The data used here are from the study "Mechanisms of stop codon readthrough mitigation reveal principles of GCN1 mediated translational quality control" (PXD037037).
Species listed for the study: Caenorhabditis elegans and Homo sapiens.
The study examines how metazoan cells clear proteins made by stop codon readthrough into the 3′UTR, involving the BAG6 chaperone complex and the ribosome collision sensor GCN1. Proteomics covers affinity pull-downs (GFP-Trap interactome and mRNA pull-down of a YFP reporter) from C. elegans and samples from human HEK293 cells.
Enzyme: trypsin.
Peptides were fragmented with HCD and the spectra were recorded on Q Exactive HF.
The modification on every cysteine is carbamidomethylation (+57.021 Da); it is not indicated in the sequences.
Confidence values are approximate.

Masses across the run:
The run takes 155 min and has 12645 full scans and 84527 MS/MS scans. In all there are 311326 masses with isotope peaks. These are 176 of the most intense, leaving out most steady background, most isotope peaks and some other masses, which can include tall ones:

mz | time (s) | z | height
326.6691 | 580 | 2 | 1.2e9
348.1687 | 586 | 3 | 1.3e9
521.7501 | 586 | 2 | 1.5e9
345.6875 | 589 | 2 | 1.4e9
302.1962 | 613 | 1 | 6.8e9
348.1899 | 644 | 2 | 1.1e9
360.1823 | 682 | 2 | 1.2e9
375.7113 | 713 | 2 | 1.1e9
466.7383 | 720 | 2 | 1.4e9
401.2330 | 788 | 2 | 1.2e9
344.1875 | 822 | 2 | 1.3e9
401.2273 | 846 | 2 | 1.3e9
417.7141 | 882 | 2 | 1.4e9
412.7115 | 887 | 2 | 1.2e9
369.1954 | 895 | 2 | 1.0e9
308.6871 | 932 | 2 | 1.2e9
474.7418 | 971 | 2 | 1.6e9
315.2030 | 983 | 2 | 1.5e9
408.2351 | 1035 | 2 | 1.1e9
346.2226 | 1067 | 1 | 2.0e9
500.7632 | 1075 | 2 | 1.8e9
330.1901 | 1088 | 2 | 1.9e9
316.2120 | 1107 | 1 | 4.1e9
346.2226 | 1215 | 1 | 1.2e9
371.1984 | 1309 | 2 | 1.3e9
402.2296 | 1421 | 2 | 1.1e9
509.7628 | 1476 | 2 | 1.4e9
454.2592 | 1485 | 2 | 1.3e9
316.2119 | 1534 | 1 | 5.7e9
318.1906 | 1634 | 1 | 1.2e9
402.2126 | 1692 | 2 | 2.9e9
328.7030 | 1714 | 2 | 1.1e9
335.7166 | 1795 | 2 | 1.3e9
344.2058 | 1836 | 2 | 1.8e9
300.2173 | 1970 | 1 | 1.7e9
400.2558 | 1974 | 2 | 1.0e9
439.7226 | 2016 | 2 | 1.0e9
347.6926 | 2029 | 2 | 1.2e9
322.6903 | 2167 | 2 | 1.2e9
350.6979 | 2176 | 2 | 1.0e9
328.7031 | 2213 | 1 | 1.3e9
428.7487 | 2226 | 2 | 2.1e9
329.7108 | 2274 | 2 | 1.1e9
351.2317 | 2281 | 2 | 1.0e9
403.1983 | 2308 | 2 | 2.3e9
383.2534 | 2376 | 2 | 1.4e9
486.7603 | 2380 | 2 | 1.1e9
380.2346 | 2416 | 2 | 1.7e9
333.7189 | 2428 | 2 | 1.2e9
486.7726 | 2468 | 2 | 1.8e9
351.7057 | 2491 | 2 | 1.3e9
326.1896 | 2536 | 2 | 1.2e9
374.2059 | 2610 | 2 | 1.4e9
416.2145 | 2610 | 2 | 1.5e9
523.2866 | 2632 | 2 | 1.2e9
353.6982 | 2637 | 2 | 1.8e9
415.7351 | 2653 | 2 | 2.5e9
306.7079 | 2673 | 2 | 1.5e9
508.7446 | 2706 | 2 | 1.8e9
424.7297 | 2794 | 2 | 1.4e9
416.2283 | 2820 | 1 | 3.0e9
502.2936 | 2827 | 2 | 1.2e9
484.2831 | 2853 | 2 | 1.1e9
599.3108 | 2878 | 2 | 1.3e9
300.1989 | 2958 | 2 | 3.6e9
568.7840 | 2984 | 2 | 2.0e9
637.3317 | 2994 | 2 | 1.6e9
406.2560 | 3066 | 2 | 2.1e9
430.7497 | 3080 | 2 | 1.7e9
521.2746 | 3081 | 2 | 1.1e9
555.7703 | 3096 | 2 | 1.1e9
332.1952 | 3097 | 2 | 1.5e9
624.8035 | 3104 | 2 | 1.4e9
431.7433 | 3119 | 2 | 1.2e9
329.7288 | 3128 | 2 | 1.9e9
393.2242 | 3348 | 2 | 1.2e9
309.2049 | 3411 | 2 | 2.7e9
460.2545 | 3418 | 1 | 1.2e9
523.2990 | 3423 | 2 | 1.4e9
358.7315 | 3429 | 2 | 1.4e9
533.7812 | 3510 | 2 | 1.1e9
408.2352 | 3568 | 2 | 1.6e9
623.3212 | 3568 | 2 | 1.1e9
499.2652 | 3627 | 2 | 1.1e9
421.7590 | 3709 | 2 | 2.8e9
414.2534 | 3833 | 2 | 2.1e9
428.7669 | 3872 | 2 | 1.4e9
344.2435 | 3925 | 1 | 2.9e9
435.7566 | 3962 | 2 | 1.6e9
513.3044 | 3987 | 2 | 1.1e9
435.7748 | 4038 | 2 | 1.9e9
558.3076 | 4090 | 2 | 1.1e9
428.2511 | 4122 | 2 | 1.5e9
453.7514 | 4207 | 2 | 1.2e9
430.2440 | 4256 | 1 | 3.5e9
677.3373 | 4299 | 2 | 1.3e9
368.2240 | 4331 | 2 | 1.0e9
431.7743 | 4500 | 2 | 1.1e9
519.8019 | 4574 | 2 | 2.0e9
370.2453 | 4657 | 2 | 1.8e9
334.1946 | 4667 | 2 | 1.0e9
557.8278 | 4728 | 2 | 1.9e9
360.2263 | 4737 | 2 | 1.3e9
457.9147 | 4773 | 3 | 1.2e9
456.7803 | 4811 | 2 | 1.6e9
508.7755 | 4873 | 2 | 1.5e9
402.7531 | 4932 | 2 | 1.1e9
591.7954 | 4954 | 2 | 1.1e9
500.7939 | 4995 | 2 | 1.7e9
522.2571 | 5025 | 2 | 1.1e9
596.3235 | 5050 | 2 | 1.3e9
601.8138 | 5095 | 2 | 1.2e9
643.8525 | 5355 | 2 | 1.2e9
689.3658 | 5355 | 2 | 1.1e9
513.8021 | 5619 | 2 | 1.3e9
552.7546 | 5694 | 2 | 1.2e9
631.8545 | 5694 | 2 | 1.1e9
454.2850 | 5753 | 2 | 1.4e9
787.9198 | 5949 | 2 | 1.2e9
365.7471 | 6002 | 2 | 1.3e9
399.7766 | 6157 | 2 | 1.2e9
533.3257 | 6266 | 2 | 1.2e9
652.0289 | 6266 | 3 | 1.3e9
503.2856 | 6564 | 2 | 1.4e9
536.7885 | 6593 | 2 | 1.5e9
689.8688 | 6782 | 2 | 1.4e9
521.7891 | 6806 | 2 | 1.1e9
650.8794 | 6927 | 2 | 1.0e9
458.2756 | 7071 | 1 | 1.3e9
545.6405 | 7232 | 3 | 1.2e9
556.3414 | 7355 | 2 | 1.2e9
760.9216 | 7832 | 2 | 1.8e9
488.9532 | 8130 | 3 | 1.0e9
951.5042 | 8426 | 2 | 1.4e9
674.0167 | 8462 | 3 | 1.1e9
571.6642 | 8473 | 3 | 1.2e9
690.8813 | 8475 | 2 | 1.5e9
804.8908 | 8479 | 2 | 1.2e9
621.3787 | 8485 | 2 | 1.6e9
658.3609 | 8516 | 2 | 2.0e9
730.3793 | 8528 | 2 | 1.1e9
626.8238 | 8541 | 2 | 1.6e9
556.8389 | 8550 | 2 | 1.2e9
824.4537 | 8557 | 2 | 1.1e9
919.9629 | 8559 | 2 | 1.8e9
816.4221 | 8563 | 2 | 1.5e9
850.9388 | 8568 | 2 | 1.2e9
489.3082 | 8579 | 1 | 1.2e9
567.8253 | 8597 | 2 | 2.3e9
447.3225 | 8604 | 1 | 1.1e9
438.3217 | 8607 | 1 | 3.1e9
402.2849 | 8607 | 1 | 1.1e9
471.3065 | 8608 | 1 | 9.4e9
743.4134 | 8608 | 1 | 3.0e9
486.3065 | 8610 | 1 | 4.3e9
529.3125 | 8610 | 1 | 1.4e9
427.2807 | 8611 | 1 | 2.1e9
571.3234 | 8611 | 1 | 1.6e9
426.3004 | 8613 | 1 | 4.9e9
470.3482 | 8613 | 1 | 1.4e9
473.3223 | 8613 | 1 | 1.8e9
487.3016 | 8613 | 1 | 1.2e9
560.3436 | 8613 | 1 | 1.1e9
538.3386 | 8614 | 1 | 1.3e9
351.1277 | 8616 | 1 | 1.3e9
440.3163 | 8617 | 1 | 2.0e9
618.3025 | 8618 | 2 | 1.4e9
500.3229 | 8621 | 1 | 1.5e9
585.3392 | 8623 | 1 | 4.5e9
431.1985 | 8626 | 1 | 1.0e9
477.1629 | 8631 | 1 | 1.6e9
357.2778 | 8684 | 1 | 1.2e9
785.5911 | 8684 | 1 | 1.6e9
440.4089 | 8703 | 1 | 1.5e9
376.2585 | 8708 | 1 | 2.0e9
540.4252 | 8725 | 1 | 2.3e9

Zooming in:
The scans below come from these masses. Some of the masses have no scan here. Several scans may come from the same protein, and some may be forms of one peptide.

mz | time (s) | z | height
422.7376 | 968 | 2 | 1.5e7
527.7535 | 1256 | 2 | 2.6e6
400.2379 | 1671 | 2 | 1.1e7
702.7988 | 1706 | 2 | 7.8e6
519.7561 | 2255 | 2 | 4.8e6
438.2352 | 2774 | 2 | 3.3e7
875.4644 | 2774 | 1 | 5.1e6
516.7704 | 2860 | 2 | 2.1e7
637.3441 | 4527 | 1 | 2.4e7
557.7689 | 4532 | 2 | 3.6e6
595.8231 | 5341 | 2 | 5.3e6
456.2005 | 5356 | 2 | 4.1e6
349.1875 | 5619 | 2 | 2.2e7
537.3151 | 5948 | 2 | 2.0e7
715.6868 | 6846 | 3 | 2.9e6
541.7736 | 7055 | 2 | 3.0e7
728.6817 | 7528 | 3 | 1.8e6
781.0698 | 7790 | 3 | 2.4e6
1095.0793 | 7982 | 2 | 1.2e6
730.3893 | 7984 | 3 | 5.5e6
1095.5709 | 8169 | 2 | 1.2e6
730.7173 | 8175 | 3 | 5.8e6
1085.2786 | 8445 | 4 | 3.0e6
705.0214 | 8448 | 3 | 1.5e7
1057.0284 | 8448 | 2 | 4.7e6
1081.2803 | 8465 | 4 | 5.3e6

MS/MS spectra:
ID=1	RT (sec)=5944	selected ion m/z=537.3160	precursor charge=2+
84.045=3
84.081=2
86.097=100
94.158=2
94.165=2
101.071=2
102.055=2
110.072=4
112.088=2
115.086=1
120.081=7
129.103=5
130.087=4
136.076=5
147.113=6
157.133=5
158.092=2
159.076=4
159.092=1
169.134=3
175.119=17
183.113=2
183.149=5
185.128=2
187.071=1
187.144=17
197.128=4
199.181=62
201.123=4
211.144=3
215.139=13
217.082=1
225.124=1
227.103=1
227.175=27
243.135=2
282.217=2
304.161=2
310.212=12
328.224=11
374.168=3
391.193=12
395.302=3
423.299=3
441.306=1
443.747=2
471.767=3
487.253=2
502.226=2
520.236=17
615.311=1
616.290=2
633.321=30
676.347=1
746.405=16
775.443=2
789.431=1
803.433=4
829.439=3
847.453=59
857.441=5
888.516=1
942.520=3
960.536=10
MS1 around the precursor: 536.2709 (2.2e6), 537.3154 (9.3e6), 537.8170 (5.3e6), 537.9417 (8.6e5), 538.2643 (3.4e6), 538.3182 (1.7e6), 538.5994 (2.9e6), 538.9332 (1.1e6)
Annotated peaks:
- 84.045: Imm-E-H2O
- 86.097: Imm-L/I
- 102.055: Imm-E
- 112.088: Imm-R-NH3
- 158.092: y1-NH3
- 175.119: y1
- 187.144: int LT-CO
- 197.128: int LT-H2O
- 199.181: a2
- 215.139: int LT
- 227.175: b2
- 304.161: y2
- 310.212: b3-H2O
- 328.224: b3
- 423.299: b4-H2O
- 441.306: b4
- 471.767: y8-H2O^2
- 615.311: y5-H2O
- 616.290: y5-NH3
- 633.321: y5
- 746.405: y6
- 829.439: y7-H2O
- 847.453: y7
- 942.520: y8-H2O
- 960.536: y8
Call: ILTLTEVER
Confidence: confident
From: Meiosis regulator and mRNA stability factor 1 (MARF1, Q9Y4F3, Homo sapiens)

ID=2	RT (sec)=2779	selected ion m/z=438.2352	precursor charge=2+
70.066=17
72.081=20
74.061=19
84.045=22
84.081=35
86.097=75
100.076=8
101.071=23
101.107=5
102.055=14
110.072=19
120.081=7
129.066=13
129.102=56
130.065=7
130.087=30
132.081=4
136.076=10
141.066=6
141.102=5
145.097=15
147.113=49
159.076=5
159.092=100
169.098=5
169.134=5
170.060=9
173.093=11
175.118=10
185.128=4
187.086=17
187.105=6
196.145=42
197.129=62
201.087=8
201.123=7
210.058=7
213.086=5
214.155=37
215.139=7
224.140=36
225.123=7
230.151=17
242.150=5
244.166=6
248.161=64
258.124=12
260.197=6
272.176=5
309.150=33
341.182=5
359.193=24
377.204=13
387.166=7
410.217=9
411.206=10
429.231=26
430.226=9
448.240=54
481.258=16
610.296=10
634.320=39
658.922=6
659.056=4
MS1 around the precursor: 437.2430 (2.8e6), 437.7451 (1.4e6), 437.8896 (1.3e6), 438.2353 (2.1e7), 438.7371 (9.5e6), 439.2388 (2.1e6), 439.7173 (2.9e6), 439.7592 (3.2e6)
Annotated peaks:
- 74.061: Imm-T
- 84.045: Imm-E-H2O
- 84.081: Imm-K-NH3
- 86.097: Imm-L/I
- 101.071: a1
- 101.107: Imm-K
- 102.055: Imm-E
- 129.102: y1-H2O
- 130.087: y1-NH3
- 147.113: y1
- 159.092: Imm-W
- 173.093: int AE-CO
- 201.087: int AE
- 214.155: a2
- 224.140: b2-H2O
- 225.123: b2-NH3
- 230.151: y2-H2O
- 242.150: b2
- 248.161: y2
- 258.124: int WA
- 309.150: y5-NH3^2
- 359.193: y3-H2O
- 377.204: y3
- 387.166: int WAE
- 410.217: b3-H2O
- 411.206: b3-NH3
- 429.231: precursor-H2O^2
- 430.226: y4-H2O
- 448.240: y4
- 481.258: b4-H2O
- 610.296: b5-H2O
- 634.320: y5
Call: QLWAETK
Confidence: confident
From: Non-specific lipid-transfer protein-like 2 (daf-22, G5EDP2)

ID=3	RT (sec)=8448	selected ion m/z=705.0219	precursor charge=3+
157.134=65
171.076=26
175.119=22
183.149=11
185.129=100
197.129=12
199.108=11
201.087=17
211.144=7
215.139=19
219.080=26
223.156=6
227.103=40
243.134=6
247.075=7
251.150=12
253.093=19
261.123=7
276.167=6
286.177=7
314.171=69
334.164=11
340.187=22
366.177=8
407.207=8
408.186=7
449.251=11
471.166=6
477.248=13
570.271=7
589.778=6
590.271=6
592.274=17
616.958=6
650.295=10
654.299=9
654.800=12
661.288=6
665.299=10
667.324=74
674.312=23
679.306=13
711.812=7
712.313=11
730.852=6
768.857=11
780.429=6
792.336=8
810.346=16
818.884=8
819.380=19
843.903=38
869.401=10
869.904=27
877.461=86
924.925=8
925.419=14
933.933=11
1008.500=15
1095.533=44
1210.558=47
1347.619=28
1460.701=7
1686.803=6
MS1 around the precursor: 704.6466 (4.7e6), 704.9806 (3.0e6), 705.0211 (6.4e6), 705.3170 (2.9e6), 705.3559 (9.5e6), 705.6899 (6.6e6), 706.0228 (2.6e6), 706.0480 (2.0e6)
Annotated peaks:
- 157.134: a2
- 175.119: y1
- 183.149: int IP-CO
- 185.129: b2
- 199.108: int PE-CO
- 201.087: int AE
- 211.144: int IP
- 215.139: int EI-CO
- 219.080: int SM
- 223.156: int LH-CO
- 227.103: int PE
- 243.134: int EI
- 251.150: int LH
- 253.093: int HD
- 261.123: int PY
- 276.167: y2
- 286.177: a3
- 314.171: b3
- 334.164: y5^2
- 340.187: int EIP
- 366.177: int LHD
- 407.207: y3
- 471.166: int HDSM
- 477.248: int PELH
- 570.271: y4
- 592.274: int PELHD
- 650.295: y5-NH3
- 667.324: y5
- 674.312: y11^2
- 679.306: int PELHDS
- 730.852: y12^2
- 843.903: y14^2
- 877.461: y7
- 1008.500: y8
- 1095.533: y9
- 1210.558: y10
- 1347.619: y11
- 1460.701: y12
- 1686.803: y14
Call: LAEIPELHDSMPLPYMTR
Confidence: confident
From: Acyl-coenzyme A oxidase acox-1.1 (acox-1.1, O62140)

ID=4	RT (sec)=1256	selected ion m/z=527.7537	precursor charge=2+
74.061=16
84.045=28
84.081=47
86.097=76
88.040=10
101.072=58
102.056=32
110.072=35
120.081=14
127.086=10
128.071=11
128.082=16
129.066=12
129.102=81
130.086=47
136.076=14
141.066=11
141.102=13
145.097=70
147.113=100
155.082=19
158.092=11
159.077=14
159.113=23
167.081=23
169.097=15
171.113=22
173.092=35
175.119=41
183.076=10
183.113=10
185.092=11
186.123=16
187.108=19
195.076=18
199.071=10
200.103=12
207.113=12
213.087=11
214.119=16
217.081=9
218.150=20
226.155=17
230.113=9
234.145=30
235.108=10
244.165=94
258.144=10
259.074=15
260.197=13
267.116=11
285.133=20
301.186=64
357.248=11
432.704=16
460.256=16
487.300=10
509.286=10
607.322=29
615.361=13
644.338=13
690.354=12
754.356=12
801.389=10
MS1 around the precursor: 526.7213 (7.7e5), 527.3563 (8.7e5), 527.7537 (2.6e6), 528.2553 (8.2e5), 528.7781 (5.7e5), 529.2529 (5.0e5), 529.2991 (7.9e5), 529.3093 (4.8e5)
Annotated peaks:
- 74.061: a1
- 84.045: Imm-Q-NH3
- 84.081: Imm-K-NH3
- 101.072: Imm-Q
- 120.081: Imm-F
- 129.102: y1-H2O
- 130.086: y1-NH3
- 145.097: a2
- 147.113: y1
- 155.082: b2-H2O
- 173.092: b2
- 218.150: y2
- 460.256: y5
- 607.322: y6
- 690.354: y7-CH4SO
- 754.356: y7
Call: TAQM(ox)FGNAAK
Confidence: confident
From: Non-specific lipid-transfer protein-like 2 (daf-22, G5EDP2)

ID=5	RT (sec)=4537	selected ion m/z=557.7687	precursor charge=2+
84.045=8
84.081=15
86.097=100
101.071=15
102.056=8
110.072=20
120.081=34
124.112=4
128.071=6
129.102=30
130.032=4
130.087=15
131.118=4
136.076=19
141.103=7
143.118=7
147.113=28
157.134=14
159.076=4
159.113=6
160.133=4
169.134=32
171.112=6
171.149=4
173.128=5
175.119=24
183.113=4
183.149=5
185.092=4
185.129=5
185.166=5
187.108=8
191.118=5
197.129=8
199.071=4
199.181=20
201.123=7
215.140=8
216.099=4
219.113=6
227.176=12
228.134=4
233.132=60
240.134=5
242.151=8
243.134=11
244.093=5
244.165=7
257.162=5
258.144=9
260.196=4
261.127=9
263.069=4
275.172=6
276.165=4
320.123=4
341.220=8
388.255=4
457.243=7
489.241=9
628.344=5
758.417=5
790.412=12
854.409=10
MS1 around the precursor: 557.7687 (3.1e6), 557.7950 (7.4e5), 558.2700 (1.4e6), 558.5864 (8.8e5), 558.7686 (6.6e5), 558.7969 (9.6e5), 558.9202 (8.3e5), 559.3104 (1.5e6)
Annotated peaks:
- 84.045: Imm-Q-NH3
- 84.081: Imm-K-NH3
- 86.097: Imm-L/I
- 101.071: Imm-Q
- 120.081: Imm-F
- 129.102: y1-H2O
- 130.087: y1-NH3
- 147.113: y1
- 197.129: b2-CH4SO
- 233.132: a2
- 257.162: y2-H2O
- 258.144: y2-NH3
- 261.127: b2
- 275.172: y2
- 320.123: int GFD
- 388.255: y3
- 790.412: y7-CH4SO
- 854.409: y7
Call: M(ox)IGFDM(ox)IQK
Confidence: confident
From: Non-specific lipid-transfer protein-like 2 (daf-22, G5EDP2)

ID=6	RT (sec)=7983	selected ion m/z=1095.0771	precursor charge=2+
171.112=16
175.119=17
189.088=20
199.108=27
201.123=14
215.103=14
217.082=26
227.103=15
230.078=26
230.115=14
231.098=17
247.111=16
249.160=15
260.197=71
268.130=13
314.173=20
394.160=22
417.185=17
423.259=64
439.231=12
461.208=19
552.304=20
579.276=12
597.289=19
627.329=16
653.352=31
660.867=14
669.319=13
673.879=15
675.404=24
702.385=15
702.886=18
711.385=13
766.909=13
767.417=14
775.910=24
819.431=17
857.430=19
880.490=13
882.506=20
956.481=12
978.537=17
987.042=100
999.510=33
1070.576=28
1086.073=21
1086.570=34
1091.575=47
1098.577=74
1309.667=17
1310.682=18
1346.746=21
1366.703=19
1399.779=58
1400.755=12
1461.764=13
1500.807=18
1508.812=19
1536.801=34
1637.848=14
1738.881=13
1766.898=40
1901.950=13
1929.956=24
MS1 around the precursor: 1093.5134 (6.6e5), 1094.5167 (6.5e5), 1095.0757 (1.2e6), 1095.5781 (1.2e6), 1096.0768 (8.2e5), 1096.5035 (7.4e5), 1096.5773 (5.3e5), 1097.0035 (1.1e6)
Annotated peaks:
- 171.112: int GI
- 189.088: a2
- 199.108: int PT
- 201.123: int SL
- 217.082: b2
- 227.103: int EP
- 231.098: int TE
- 260.197: y2
- 394.160: int TEY
- 423.259: y3
- 439.231: int PNGGI
- 552.304: y4
- 597.289: b6-H2O
- 653.352: y5
- 673.879: y12^2
- 819.431: b16^2
- 880.490: y8
- 956.481: b18-H2O^2
- 978.537: y18-NH3^2
- 987.042: y18^2
- 999.510: b9
- 1086.073: precursor-H2O^2
- 1086.570: precursor-NH3^2
- 1091.575: y10
- 1098.577: b10
- 1309.667: b12
- 1310.682: b12 13C
- 1346.746: y12
- 1366.703: b13
- 1461.764: y13
- 1508.812: a15
- 1536.801: b15
- 1637.848: b16
- 1766.898: b17
- 1901.950: a18
- 1929.956: b18
Call: SEPTSLIDRVPNGGITEYIK
Confidence: confident
From: Acyl-coenzyme A oxidase acox-1.1 (acox-1.1, O62140)

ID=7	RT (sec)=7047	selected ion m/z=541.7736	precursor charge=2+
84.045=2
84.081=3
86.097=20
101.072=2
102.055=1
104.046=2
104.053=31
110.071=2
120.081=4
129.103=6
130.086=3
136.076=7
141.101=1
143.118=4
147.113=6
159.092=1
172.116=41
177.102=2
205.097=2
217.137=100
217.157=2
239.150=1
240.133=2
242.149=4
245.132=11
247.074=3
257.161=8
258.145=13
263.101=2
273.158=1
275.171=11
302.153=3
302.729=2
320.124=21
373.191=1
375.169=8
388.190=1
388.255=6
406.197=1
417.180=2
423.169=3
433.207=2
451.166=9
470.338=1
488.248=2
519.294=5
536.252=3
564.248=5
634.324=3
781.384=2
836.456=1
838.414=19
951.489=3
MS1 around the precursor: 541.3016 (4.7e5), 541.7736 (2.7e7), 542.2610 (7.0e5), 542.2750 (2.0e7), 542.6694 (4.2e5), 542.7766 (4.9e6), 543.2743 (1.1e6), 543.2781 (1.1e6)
Relative to scan 5, this peptide measures about 31.99 Da lighter. The peaks in common include scan 5's y1, y2 and y3.
Annotated peaks:
- 84.045: Imm-Q-NH3
- 84.081: Imm-K-NH3
- 86.097: Imm-L/I
- 101.072: Imm-Q
- 104.053: Imm-M
- 120.081: Imm-F
- 129.103: y1-H2O
- 130.086: y1-NH3
- 147.113: y1
- 177.102: int GF-CO
- 205.097: int GF
- 217.137: a2
- 242.149: int IQ
- 245.132: b2
- 247.074: int DM
- 257.161: y2-H2O
- 258.145: y2-NH3
- 263.101: int FD
- 275.171: y2
- 302.153: b3
- 320.124: int GFD
- 373.191: int MIQ
- 388.255: y3
- 433.207: int IGFD
- 451.166: int GFDM
- 519.294: y4
- 536.252: a5
- 564.248: b5
- 634.324: y5
- 781.384: y6
- 838.414: y7
- 951.489: y8
Call: MIGFDMIQK
Confidence: confident
From: Non-specific lipid-transfer protein-like 2 (daf-22, G5EDP2)

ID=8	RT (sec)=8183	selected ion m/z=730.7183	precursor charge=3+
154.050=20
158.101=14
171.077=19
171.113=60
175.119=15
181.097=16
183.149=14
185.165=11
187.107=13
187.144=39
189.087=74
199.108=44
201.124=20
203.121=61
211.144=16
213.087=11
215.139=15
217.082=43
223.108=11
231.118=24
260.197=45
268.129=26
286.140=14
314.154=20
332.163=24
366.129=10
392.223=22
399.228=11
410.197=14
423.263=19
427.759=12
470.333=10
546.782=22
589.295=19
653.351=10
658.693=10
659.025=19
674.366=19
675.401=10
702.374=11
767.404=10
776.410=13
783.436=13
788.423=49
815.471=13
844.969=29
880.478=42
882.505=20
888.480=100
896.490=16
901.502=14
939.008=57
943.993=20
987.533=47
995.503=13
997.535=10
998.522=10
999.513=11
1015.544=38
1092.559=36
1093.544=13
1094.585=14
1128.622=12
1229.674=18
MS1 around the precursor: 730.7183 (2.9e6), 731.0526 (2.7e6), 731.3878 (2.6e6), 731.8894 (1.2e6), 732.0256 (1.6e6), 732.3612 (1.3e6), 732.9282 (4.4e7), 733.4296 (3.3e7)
Compared with scan 6, the neutral mass is about 0.99 Da heavier. Shared peaks include that scan's b2, b9, y2, y3, y5 and y8. Shifted by that mass, divided by the ion's charge: that scan's y10 to 1092.559, y12^2 to 674.366, y18^2 to 987.533.
Annotated peaks:
- 171.113: int GI
- 181.097: int PT-H2O
- 187.144: int IT-CO
- 189.087: a2
- 199.108: int PT
- 201.124: int SL
- 213.087: int PN(deam)
- 215.139: int IT
- 217.082: b2
- 260.197: y2
- 286.140: a3
- 423.263: y3
- 546.782: y10^2
- 653.351: y5
- 658.693: y18^3
- 659.025: y18^3 13C
- 674.366: y12^2
- 788.423: y14^2
- 844.969: y15^2
- 880.478: y8
- 888.480: y16^2
- 939.008: y17^2
- 987.533: y18^2
- 995.503: y9
- 999.513: b9
- 1092.559: y10
Call: SEPTSLIDRVPN(deam)GGITEYIK
Confidence: confident
From: Acyl-coenzyme A oxidase acox-1.1 (acox-1.1, O62140)

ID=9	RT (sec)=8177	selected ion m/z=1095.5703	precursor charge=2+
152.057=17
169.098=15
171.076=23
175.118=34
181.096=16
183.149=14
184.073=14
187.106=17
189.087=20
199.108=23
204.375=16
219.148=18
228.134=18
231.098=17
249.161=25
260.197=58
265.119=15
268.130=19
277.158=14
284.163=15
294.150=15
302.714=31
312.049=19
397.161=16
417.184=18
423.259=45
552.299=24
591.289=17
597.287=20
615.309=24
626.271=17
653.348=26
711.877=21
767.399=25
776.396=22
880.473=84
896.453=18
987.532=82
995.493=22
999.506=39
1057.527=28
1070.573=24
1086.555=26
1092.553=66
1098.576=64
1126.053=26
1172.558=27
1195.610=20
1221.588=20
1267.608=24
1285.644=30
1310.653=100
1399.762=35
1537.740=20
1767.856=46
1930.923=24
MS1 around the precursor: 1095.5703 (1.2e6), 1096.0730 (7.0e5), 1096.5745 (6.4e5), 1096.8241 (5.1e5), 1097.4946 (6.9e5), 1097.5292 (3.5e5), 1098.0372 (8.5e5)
Same neutral mass as scan 8, in a different charge state and at about the same time. The peaks in common include that scan's b9, y2, y3, y5, y8, y9, y10 and y18^2.
Annotated peaks:
- 181.096: int PT-H2O
- 189.087: a2
- 199.108: int PT
- 228.134: int GGI
- 231.098: int TE
- 260.197: y2
- 423.259: y3
- 552.299: y4
- 597.287: b6-H2O
- 653.348: y5
- 880.473: y8
- 987.532: y18^2
- 995.493: y9
- 999.506: b9
- 1070.573: a10
- 1086.555: precursor-H2O^2
- 1092.553: y10
- 1098.576: b10
- 1195.610: b11
- 1310.653: b12
- 1767.856: b17
- 1930.923: b18
Call: SEPTSLIDRVPN(deam)GGITEYIK
Confidence: confident
From: Acyl-coenzyme A oxidase acox-1.1 (acox-1.1, O62140)

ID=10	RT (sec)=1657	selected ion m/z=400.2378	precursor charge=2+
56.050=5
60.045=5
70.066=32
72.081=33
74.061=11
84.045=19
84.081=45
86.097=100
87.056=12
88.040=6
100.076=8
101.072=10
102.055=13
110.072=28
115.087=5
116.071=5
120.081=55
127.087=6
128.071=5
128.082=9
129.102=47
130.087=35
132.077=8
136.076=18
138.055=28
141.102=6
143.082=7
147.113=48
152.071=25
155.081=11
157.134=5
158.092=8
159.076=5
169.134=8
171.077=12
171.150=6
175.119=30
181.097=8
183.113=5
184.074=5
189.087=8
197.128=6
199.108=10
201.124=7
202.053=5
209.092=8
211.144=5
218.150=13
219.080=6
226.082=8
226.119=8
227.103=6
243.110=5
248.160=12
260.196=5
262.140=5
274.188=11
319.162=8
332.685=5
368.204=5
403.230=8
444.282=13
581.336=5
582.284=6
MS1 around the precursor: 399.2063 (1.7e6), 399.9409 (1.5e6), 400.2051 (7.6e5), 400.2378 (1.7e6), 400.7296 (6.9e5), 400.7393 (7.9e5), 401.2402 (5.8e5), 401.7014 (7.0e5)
Annotated peaks: no ion series assigned
Call: no confident match

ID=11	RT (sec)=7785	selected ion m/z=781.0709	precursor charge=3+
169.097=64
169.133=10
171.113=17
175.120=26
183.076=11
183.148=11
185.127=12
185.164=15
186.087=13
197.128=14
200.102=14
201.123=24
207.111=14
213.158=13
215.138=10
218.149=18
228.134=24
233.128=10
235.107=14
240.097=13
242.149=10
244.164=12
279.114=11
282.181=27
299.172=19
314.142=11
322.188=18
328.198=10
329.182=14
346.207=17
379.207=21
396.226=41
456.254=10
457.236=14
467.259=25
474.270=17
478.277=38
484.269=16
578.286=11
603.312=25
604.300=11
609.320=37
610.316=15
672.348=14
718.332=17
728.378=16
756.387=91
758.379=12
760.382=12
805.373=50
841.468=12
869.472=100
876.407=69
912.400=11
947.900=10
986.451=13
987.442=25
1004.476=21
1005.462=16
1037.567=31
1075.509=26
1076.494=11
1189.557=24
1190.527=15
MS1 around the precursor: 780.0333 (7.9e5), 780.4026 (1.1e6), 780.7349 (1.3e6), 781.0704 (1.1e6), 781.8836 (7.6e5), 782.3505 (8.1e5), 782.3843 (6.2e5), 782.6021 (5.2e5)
Annotated peaks:
- 169.097: int PA
- 185.127: b2
- 186.087: int NA
- 200.102: int AQ
- 201.123: y2-NH3
- 218.149: y2
- 228.134: int LN
- 282.181: int IPA
- 299.172: int ALN
- 322.188: b3
- 328.198: y3-H2O
- 329.182: y3-NH3
- 346.207: y3
- 379.207: b4
- 396.226: int PALN
- 456.254: y4-H2O
- 457.236: y4-NH3
- 467.259: int PALNA
- 474.270: y4
- 478.277: b5
- 603.312: y5
- 609.320: b6
- 718.332: y6
- 756.387: b7
- 805.373: y7
- 869.472: b8
- 876.407: y8
- 986.451: y9-H2O
- 987.442: y9-NH3
- 1004.476: y9
- 1037.567: b10
- 1075.509: y10
- 1189.557: y11
Call: ALHGVMFIPALNAQASDEQQAK at M+2
Confidence: confident
From: Acyl-coenzyme A oxidase acox-1.1 (acox-1.1, O62140)

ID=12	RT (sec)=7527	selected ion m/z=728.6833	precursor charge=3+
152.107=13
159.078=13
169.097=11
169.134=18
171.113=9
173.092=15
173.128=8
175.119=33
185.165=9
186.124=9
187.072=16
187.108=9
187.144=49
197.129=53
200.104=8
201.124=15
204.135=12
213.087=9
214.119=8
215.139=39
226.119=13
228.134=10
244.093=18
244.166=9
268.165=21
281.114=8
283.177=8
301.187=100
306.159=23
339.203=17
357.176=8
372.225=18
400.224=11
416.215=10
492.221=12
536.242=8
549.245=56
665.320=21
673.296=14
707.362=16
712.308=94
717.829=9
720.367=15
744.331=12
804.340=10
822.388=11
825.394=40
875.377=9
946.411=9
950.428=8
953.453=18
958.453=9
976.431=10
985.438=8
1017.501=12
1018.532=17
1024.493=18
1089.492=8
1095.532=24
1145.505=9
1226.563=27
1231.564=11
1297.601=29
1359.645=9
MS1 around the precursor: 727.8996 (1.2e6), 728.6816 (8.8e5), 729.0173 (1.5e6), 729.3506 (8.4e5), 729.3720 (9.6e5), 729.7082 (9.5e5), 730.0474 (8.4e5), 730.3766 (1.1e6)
Annotated peaks:
- 159.078: int GE-CO
- 173.092: int TA
- 175.119: y1
- 187.072: int GE
- 187.144: a2
- 197.129: b2-H2O
- 200.104: int AQ
- 215.139: b2
- 244.093: int GGE
- 268.165: b3-H2O
- 306.159: y2
- 492.221: y4
- 536.242: b10-H2O^2
- 549.245: y5
- 712.308: y6
- 717.829: y13^2
- 825.394: y7
- 953.453: y8
- 958.453: b9
- 976.431: y18-H2O^2
- 985.438: y18^2
- 1024.493: y9
- 1089.492: b10
- 1095.532: y10
- 1226.563: y11
- 1231.564: b12
- 1297.601: y12
- 1359.645: b13
Call: LTATFDTHAMAAQIYGGEMR
Confidence: confident
From: Acyl-coenzyme A oxidase acox-1.1 (acox-1.1, O62140)

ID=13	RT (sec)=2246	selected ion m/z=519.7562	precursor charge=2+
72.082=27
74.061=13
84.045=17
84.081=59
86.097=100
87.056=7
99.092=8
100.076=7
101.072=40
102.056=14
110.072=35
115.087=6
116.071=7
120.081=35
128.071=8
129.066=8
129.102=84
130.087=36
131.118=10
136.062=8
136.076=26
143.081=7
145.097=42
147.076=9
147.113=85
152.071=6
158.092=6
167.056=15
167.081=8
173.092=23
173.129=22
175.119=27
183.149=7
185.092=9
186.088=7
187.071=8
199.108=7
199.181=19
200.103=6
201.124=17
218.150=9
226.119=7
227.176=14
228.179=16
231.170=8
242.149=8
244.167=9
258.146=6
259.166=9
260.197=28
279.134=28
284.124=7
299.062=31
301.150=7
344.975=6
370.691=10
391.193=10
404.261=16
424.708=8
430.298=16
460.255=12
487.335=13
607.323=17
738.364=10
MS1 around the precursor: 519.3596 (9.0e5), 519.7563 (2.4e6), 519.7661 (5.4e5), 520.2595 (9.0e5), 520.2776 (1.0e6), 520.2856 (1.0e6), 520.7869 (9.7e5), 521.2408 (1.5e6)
Relative to scan 4, this peptide measures about 15.99 Da lighter. Recurring here: that scan's b2, y1, y2, y5 and y6. Shifted by that mass: that scan's y7 to 738.364.
Annotated peaks:
- 74.061: a1
- 84.045: Imm-Q-NH3
- 84.081: Imm-K-NH3
- 87.056: Imm-N
- 101.072: Imm-Q
- 120.081: Imm-F
- 129.102: y1-H2O
- 130.087: y1-NH3
- 145.097: a2
- 147.113: y1
- 173.092: b2
- 201.124: y2-NH3
- 218.150: y2
- 284.124: b3-NH3
- 301.150: b3
- 460.255: y5
- 607.323: y6
- 738.364: y7
Call: TAQMFGNAAK
Confidence: confident
From: Non-specific lipid-transfer protein-like 2 (daf-22, G5EDP2)

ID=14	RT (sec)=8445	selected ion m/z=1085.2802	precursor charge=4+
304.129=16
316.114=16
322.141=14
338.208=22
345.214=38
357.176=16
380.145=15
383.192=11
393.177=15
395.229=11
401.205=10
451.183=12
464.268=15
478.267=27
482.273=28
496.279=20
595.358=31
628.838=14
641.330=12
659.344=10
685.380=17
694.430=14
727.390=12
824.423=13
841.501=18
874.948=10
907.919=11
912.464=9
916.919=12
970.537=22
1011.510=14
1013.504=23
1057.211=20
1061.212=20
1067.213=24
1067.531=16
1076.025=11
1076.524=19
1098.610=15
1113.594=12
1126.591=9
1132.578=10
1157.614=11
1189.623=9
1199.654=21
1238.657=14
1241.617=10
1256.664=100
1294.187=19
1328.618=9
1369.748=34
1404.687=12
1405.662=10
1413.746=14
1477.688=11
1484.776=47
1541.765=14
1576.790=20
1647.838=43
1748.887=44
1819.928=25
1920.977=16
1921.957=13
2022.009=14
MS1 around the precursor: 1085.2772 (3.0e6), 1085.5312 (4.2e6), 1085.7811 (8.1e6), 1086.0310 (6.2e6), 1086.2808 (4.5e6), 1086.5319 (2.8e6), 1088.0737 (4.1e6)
Annotated peaks:
- 304.129: int GTY-H2O
- 322.141: int GTY
- 338.208: b3-H2O
- 345.214: y3
- 357.176: int NLE
- 380.145: int TYD
- 393.177: int GTYA
- 395.229: b4-H2O
- 451.183: int ATYD
- 464.268: y4-H2O
- 482.273: y4
- 496.279: b5-H2O
- 595.358: y5
- 628.838: y11^2
- 659.344: b6-H2O
- 685.380: y12^2
- 694.430: y6
- 824.423: y14^2
- 841.501: y7
- 874.948: y15^2
- 907.919: b17-H2O^2
- 916.919: b17^2
- 970.537: y8
- 1011.510: y18^2
- 1067.531: y19-NH3^2
- 1076.025: y19^2
- 1076.524: y19^2 13C
- 1132.578: y20^2
- 1199.654: y10
- 1238.657: y11-H2O
- 1256.664: y11
- 1369.748: y12
- 1484.776: y13
- 1647.838: y14
- 1748.887: y15
- 1819.928: y16
- 1920.977: y17
- 2022.009: y18
Call: EIIGTYAQTEM(ox)GHGTNLQNLETTATYDIGTQEFVLHTPK
Confidence: confident
From: Acyl-coenzyme A oxidase acox-1.1 (acox-1.1, O62140)

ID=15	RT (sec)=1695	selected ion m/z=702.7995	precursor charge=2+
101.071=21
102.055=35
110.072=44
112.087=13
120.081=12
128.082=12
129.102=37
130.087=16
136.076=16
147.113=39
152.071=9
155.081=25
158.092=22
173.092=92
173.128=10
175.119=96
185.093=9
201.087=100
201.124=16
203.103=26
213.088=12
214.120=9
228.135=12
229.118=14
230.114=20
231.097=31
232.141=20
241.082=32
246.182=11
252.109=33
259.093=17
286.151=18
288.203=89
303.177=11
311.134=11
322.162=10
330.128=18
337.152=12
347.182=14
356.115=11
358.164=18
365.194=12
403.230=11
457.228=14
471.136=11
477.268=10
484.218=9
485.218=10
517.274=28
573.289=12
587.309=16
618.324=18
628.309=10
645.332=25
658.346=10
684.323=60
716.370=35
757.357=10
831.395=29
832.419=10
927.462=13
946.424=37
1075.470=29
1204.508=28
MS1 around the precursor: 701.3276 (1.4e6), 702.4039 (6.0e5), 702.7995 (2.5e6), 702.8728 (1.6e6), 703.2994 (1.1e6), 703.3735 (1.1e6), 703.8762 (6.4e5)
Annotated peaks:
- 101.071: Imm-Q
- 102.055: Imm-E
- 112.087: Imm-R-NH3
- 158.092: y1-NH3
- 173.092: a2
- 175.119: y1
- 201.087: b2
- 201.124: int DI-CO
- 229.118: int DI
- 231.097: int EE-CO
- 241.082: int EE-H2O
- 259.093: int EE
- 288.203: y2
- 330.128: b3
- 403.230: y3
- 517.274: y4
- 628.309: y5-NH3
- 645.332: y5
- 716.370: y6
- 831.395: y7
- 946.424: y8
- 1075.470: y9
- 1204.508: y10
Call: AEEEDDAQNDIR
Confidence: confident
From: Probable ATP-dependent RNA helicase DDX55 homolog (ZK512.2, P34640)

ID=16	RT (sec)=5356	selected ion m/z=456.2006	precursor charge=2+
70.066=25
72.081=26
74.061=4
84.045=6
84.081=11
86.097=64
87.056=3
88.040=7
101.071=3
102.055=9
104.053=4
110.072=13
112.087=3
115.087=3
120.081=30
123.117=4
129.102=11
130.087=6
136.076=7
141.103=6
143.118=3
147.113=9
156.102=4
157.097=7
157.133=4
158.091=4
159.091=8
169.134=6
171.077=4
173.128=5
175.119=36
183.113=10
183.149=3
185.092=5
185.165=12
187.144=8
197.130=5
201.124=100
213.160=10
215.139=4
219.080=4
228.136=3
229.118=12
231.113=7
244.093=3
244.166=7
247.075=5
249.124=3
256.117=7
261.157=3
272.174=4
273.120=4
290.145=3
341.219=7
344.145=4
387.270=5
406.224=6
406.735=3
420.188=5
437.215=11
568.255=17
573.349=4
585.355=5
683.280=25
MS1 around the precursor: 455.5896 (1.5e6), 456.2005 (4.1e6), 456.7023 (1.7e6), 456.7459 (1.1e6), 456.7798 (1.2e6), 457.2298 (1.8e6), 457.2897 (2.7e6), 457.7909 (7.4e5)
Annotated peaks:
- 86.097: Imm-L/I
- 88.040: a1
- 104.053: Imm-M
- 112.087: Imm-R-NH3
- 120.081: Imm-F
- 158.091: y1-NH3
- 175.119: y1
- 201.124: a2
- 219.080: int DM-CO
- 229.118: b2
- 247.075: int DM
- 273.120: y2-NH3
- 290.145: y2
- 344.145: b3
- 420.188: y3-NH3
- 437.215: y3
- 568.255: y4
- 683.280: y5
Call: DLDMFDR
Confidence: fairly confident
From: Probable ATP-dependent RNA helicase DDX55 homolog (ZK512.2, P34640)

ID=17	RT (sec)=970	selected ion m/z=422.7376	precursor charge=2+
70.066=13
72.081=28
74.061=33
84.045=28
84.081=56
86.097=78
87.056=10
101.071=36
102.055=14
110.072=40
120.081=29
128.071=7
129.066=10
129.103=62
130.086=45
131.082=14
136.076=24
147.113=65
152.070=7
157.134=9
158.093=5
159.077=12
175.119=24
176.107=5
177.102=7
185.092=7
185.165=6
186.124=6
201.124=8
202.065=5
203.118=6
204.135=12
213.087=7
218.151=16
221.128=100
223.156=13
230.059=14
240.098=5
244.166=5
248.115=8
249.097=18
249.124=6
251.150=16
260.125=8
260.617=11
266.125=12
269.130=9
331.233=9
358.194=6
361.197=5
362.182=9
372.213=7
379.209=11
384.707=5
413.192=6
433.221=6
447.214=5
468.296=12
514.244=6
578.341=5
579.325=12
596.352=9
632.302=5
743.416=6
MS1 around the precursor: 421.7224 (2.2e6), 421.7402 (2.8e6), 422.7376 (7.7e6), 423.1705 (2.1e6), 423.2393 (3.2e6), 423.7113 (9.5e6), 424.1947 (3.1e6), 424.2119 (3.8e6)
Annotated peaks:
- 74.061: a1
- 84.045: Imm-Q-NH3
- 84.081: Imm-K-NH3
- 86.097: Imm-L/I
- 101.071: Imm-Q
- 110.072: Imm-H
- 120.081: Imm-F
- 129.103: y1-H2O
- 130.086: y1-NH3
- 147.113: y1
- 201.124: y2-NH3
- 218.151: y2
- 221.128: a2
- 223.156: int HI-CO
- 249.124: b2
- 251.150: int HI
- 266.125: int QH
- 331.233: y3
- 372.213: y6^2
- 379.209: int QHI
- 413.192: int FQH
- 468.296: y4
- 514.244: b4
- 579.325: y5-NH3
- 596.352: y5
- 743.416: y6
Call: TFQHIAK
Confidence: confident
From: Acyl-coenzyme A oxidase acox-1.1 (acox-1.1, O62140)

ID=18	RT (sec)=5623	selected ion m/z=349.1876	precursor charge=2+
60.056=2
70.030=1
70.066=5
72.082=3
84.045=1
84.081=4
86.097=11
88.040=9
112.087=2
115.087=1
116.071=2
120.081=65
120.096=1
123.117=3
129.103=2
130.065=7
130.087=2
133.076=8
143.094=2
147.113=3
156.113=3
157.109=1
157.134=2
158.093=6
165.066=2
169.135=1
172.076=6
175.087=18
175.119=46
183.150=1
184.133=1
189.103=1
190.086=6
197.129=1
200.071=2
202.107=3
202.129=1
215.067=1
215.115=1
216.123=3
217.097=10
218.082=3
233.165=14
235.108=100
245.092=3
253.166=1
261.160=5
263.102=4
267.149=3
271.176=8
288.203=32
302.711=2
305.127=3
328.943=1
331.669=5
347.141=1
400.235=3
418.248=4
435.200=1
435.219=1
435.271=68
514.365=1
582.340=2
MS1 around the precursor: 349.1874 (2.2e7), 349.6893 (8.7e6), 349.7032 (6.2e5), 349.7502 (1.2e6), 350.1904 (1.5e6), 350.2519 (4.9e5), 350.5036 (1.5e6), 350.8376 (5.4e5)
Annotated peaks: no ion series assigned
Call: unknown

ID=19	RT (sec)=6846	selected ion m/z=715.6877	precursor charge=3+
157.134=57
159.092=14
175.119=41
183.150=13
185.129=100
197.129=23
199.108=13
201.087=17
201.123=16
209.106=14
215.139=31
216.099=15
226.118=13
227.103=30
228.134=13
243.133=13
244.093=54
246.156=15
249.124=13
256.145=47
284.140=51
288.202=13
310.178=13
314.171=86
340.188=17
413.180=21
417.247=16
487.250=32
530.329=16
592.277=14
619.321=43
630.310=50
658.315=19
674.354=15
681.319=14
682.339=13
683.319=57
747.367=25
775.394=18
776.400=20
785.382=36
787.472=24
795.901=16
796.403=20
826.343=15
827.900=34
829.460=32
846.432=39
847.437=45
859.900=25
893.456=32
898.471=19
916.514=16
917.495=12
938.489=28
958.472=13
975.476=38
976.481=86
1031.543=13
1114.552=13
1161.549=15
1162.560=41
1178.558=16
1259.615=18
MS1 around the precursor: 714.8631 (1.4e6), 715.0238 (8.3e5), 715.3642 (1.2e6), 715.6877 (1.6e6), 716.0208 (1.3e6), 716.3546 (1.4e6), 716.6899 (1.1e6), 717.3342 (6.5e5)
Compared with scan 3, the neutral mass is about 32.00 Da heavier. The peaks in common include that scan's b2, b3 and y1. Shifted by that mass, divided by the ion's charge: that scan's y14^2 to 859.900.
Annotated peaks:
- 157.134: a2
- 175.119: y1
- 185.129: b2
- 314.171: b3
- 340.188: int EIP
- 592.277: int PELHD
- 619.321: y5-CH4SO
- 683.319: y5
- 796.403: y6
- 827.900: y14-CH4SO^2
- 829.460: y7-CH4SO
- 859.900: y14^2
- 893.456: y7
- 1178.558: y10-CH4SO
Call: LAEIPELHDSM(ox)PLPYM(ox)TR
Confidence: fairly confident
From: Acyl-coenzyme A oxidase acox-1.1 (acox-1.1, O62140)
Probably mixed in: ERLEEQLNTDEGSLLLER/3 at m/z 715.37, with y3 417.247, y4 530.329, b6 785.382, y7 787.472, y8 916.514, y9 1031.543

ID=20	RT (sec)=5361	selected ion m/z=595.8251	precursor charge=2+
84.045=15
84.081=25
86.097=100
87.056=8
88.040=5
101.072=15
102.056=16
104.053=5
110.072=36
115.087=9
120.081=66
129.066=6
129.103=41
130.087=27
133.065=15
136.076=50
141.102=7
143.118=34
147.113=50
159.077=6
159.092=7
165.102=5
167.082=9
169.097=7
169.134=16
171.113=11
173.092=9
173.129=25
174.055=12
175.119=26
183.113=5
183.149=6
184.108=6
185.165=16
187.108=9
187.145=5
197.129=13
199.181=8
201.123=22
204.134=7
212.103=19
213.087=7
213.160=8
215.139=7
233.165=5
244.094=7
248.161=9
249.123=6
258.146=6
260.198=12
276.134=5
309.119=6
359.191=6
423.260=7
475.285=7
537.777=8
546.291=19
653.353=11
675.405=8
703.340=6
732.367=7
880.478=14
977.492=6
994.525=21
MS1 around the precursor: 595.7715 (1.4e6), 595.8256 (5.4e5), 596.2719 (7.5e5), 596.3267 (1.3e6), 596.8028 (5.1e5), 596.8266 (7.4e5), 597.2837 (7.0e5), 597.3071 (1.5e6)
Relative to scan 6, the neutral mass is about 998.50 Da lighter. Shared peaks include scan 6's y2, y3, y5 and y8.
Annotated peaks:
- 84.045: Imm-E-H2O
- 84.081: Imm-K-NH3
- 86.097: Imm-L/I
- 87.056: Imm-N
- 102.056: Imm-E
- 129.103: y1-H2O
- 130.087: y1-NH3
- 136.076: Imm-Y
- 147.113: y1
- 169.134: a2
- 197.129: b2
- 260.198: y2
- 423.260: y3
- 537.777: y10-NH3^2
- 546.291: y10^2
- 653.353: y5
- 880.478: y8
- 977.492: y9-NH3
- 994.525: y9
Call: VPNGGITEYIK
Confidence: confident
From: Acyl-coenzyme A oxidase acox-1.1 (acox-1.1, O62140)

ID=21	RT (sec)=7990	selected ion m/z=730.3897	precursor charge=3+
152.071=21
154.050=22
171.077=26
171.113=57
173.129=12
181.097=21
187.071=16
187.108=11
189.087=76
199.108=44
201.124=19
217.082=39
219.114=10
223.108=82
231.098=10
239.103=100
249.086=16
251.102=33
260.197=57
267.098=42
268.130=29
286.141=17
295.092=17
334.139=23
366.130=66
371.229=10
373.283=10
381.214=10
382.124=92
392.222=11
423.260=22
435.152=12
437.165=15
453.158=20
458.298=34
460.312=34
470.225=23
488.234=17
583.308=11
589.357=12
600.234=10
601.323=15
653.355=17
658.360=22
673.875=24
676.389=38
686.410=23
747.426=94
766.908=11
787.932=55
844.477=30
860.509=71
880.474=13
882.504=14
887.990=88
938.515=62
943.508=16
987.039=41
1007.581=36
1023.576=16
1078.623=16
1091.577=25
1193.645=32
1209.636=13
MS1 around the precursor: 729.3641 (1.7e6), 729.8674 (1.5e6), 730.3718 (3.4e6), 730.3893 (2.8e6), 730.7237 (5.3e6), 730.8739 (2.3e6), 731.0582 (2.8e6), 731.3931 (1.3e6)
Same neutral mass as scan 6, at another charge and at about the same time. Shared peaks include that scan's b2, y2, y3, y5, y8, y10, y12^2 and y18^2.
Annotated peaks:
- 189.087: a2
- 217.082: b2
- 260.197: y2
- 286.141: a3
- 423.260: y3
- 653.355: y5
- 658.360: y18^3
- 673.875: y12^2
- 787.932: y14^2
- 844.477: y15^2
- 880.474: y8
- 887.990: y16^2
- 938.515: y17^2
- 987.039: y18^2
- 1091.577: y10
Call: SEPTSLIDRVPNGGITEYIK
Confidence: confident
From: Acyl-coenzyme A oxidase acox-1.1 (acox-1.1, O62140)

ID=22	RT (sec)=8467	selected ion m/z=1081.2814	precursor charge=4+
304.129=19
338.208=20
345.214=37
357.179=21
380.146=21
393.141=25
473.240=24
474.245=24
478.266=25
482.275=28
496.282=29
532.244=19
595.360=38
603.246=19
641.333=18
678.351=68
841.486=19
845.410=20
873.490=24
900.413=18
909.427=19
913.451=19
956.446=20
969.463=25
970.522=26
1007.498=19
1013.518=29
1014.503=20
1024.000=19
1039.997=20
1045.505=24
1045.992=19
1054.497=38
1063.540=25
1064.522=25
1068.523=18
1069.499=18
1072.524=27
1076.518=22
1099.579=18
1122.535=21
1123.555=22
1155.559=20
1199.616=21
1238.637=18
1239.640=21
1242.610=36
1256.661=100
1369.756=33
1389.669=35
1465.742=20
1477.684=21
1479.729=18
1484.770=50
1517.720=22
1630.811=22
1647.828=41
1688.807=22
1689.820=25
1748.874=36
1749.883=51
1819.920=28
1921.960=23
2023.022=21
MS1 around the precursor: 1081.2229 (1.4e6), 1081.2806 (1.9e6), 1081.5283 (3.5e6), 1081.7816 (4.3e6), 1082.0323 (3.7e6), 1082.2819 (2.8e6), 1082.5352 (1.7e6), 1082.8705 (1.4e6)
Relative to scan 14, this peptide measures about 16.00 Da lighter. The peaks in common include that scan's y7, y8, y11, y12, y13, y14, y15 and y16.
Annotated peaks:
- 338.208: b3-H2O
- 345.214: y3
- 357.179: int NLE
- 380.146: int TYD
- 482.275: y4
- 496.282: b5-H2O
- 595.360: y5
- 841.486: y7
- 900.413: b17-NH3^2
- 970.522: y8
- 1123.555: y20-H2O^2
- 1238.637: y11-H2O
- 1239.640: y11-NH3
- 1256.661: y11
- 1369.756: y12
- 1484.770: y13
- 1630.811: y14-NH3
- 1647.828: y14
- 1748.874: y15
- 1749.883: y15 13C
- 1819.920: y16
Call: EIIGTYAQTEMGHGTNLQNLETTATYDIGTQEFVLHTPK
Confidence: fairly confident
From: Acyl-coenzyme A oxidase acox-1.1 (acox-1.1, O62140)

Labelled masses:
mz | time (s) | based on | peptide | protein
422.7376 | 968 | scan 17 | TFQHIAK | acox-1.1
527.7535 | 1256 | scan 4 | TAQM(ox)FGNAAK | daf-22
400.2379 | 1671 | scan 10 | unknown | -
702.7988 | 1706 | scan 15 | AEEEDDAQNDIR | ZK512.2
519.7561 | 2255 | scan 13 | TAQMFGNAAK | daf-22
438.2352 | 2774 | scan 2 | QLWAETK | daf-22
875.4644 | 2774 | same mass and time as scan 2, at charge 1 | QLWAETK | daf-22
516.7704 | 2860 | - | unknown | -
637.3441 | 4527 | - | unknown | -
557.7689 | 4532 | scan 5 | M(ox)IGFDM(ox)IQK | daf-22
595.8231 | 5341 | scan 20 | VPNGGITEYIK | acox-1.1
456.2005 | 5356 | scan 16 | DLDMFDR | ZK512.2
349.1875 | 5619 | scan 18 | unknown | -
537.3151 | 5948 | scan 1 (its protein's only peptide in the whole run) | ILTLTEVER | MARF1 (rests on one peptide)
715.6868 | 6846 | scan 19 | LAEIPELHDSM(ox)PLPYM(ox)TR | acox-1.1
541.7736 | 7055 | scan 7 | MIGFDMIQK | daf-22
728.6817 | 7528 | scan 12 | LTATFDTHAMAAQIYGGEMR | acox-1.1
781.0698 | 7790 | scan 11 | ALHGVMFIPALNAQASDEQQAK at M+2 | acox-1.1
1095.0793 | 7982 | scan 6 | SEPTSLIDRVPNGGITEYIK | acox-1.1
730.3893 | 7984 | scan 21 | SEPTSLIDRVPNGGITEYIK | acox-1.1
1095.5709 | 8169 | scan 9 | SEPTSLIDRVPN(deam)GGITEYIK | acox-1.1
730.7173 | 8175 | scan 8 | SEPTSLIDRVPN(deam)GGITEYIK | acox-1.1
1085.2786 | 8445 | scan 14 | EIIGTYAQTEM(ox)GHGTNLQNLETTATYDIGTQEFVLHTPK | acox-1.1
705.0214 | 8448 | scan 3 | LAEIPELHDSMPLPYMTR | acox-1.1
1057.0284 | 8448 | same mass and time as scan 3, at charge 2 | LAEIPELHDSMPLPYMTR | acox-1.1
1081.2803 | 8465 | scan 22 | EIIGTYAQTEMGHGTNLQNLETTATYDIGTQEFVLHTPK | acox-1.1

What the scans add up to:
- Scans 2, 4, 5, 7 and 13: 3 peptides of Non-specific lipid-transfer protein-like 2 (daf-22, G5EDP2). These scans cover residues 155-164, 272-280 and 284-290 of its 412 residues.
- Scans 3, 6, 8, 9, 11, 12, 14, 17, 19, 20, 21 and 22: 7 peptides of Acyl-coenzyme A oxidase acox-1.1 (acox-1.1, O62140). These scans cover residues 21-40, 51-68, 114-135, 144-182 and 474-500 of its 674 residues.
- Scans 15 and 16: 2 peptides of Probable ATP-dependent RNA helicase DDX55 homolog (ZK512.2, P34640). These scans cover residues 466-472 and 548-559 of its 578 residues.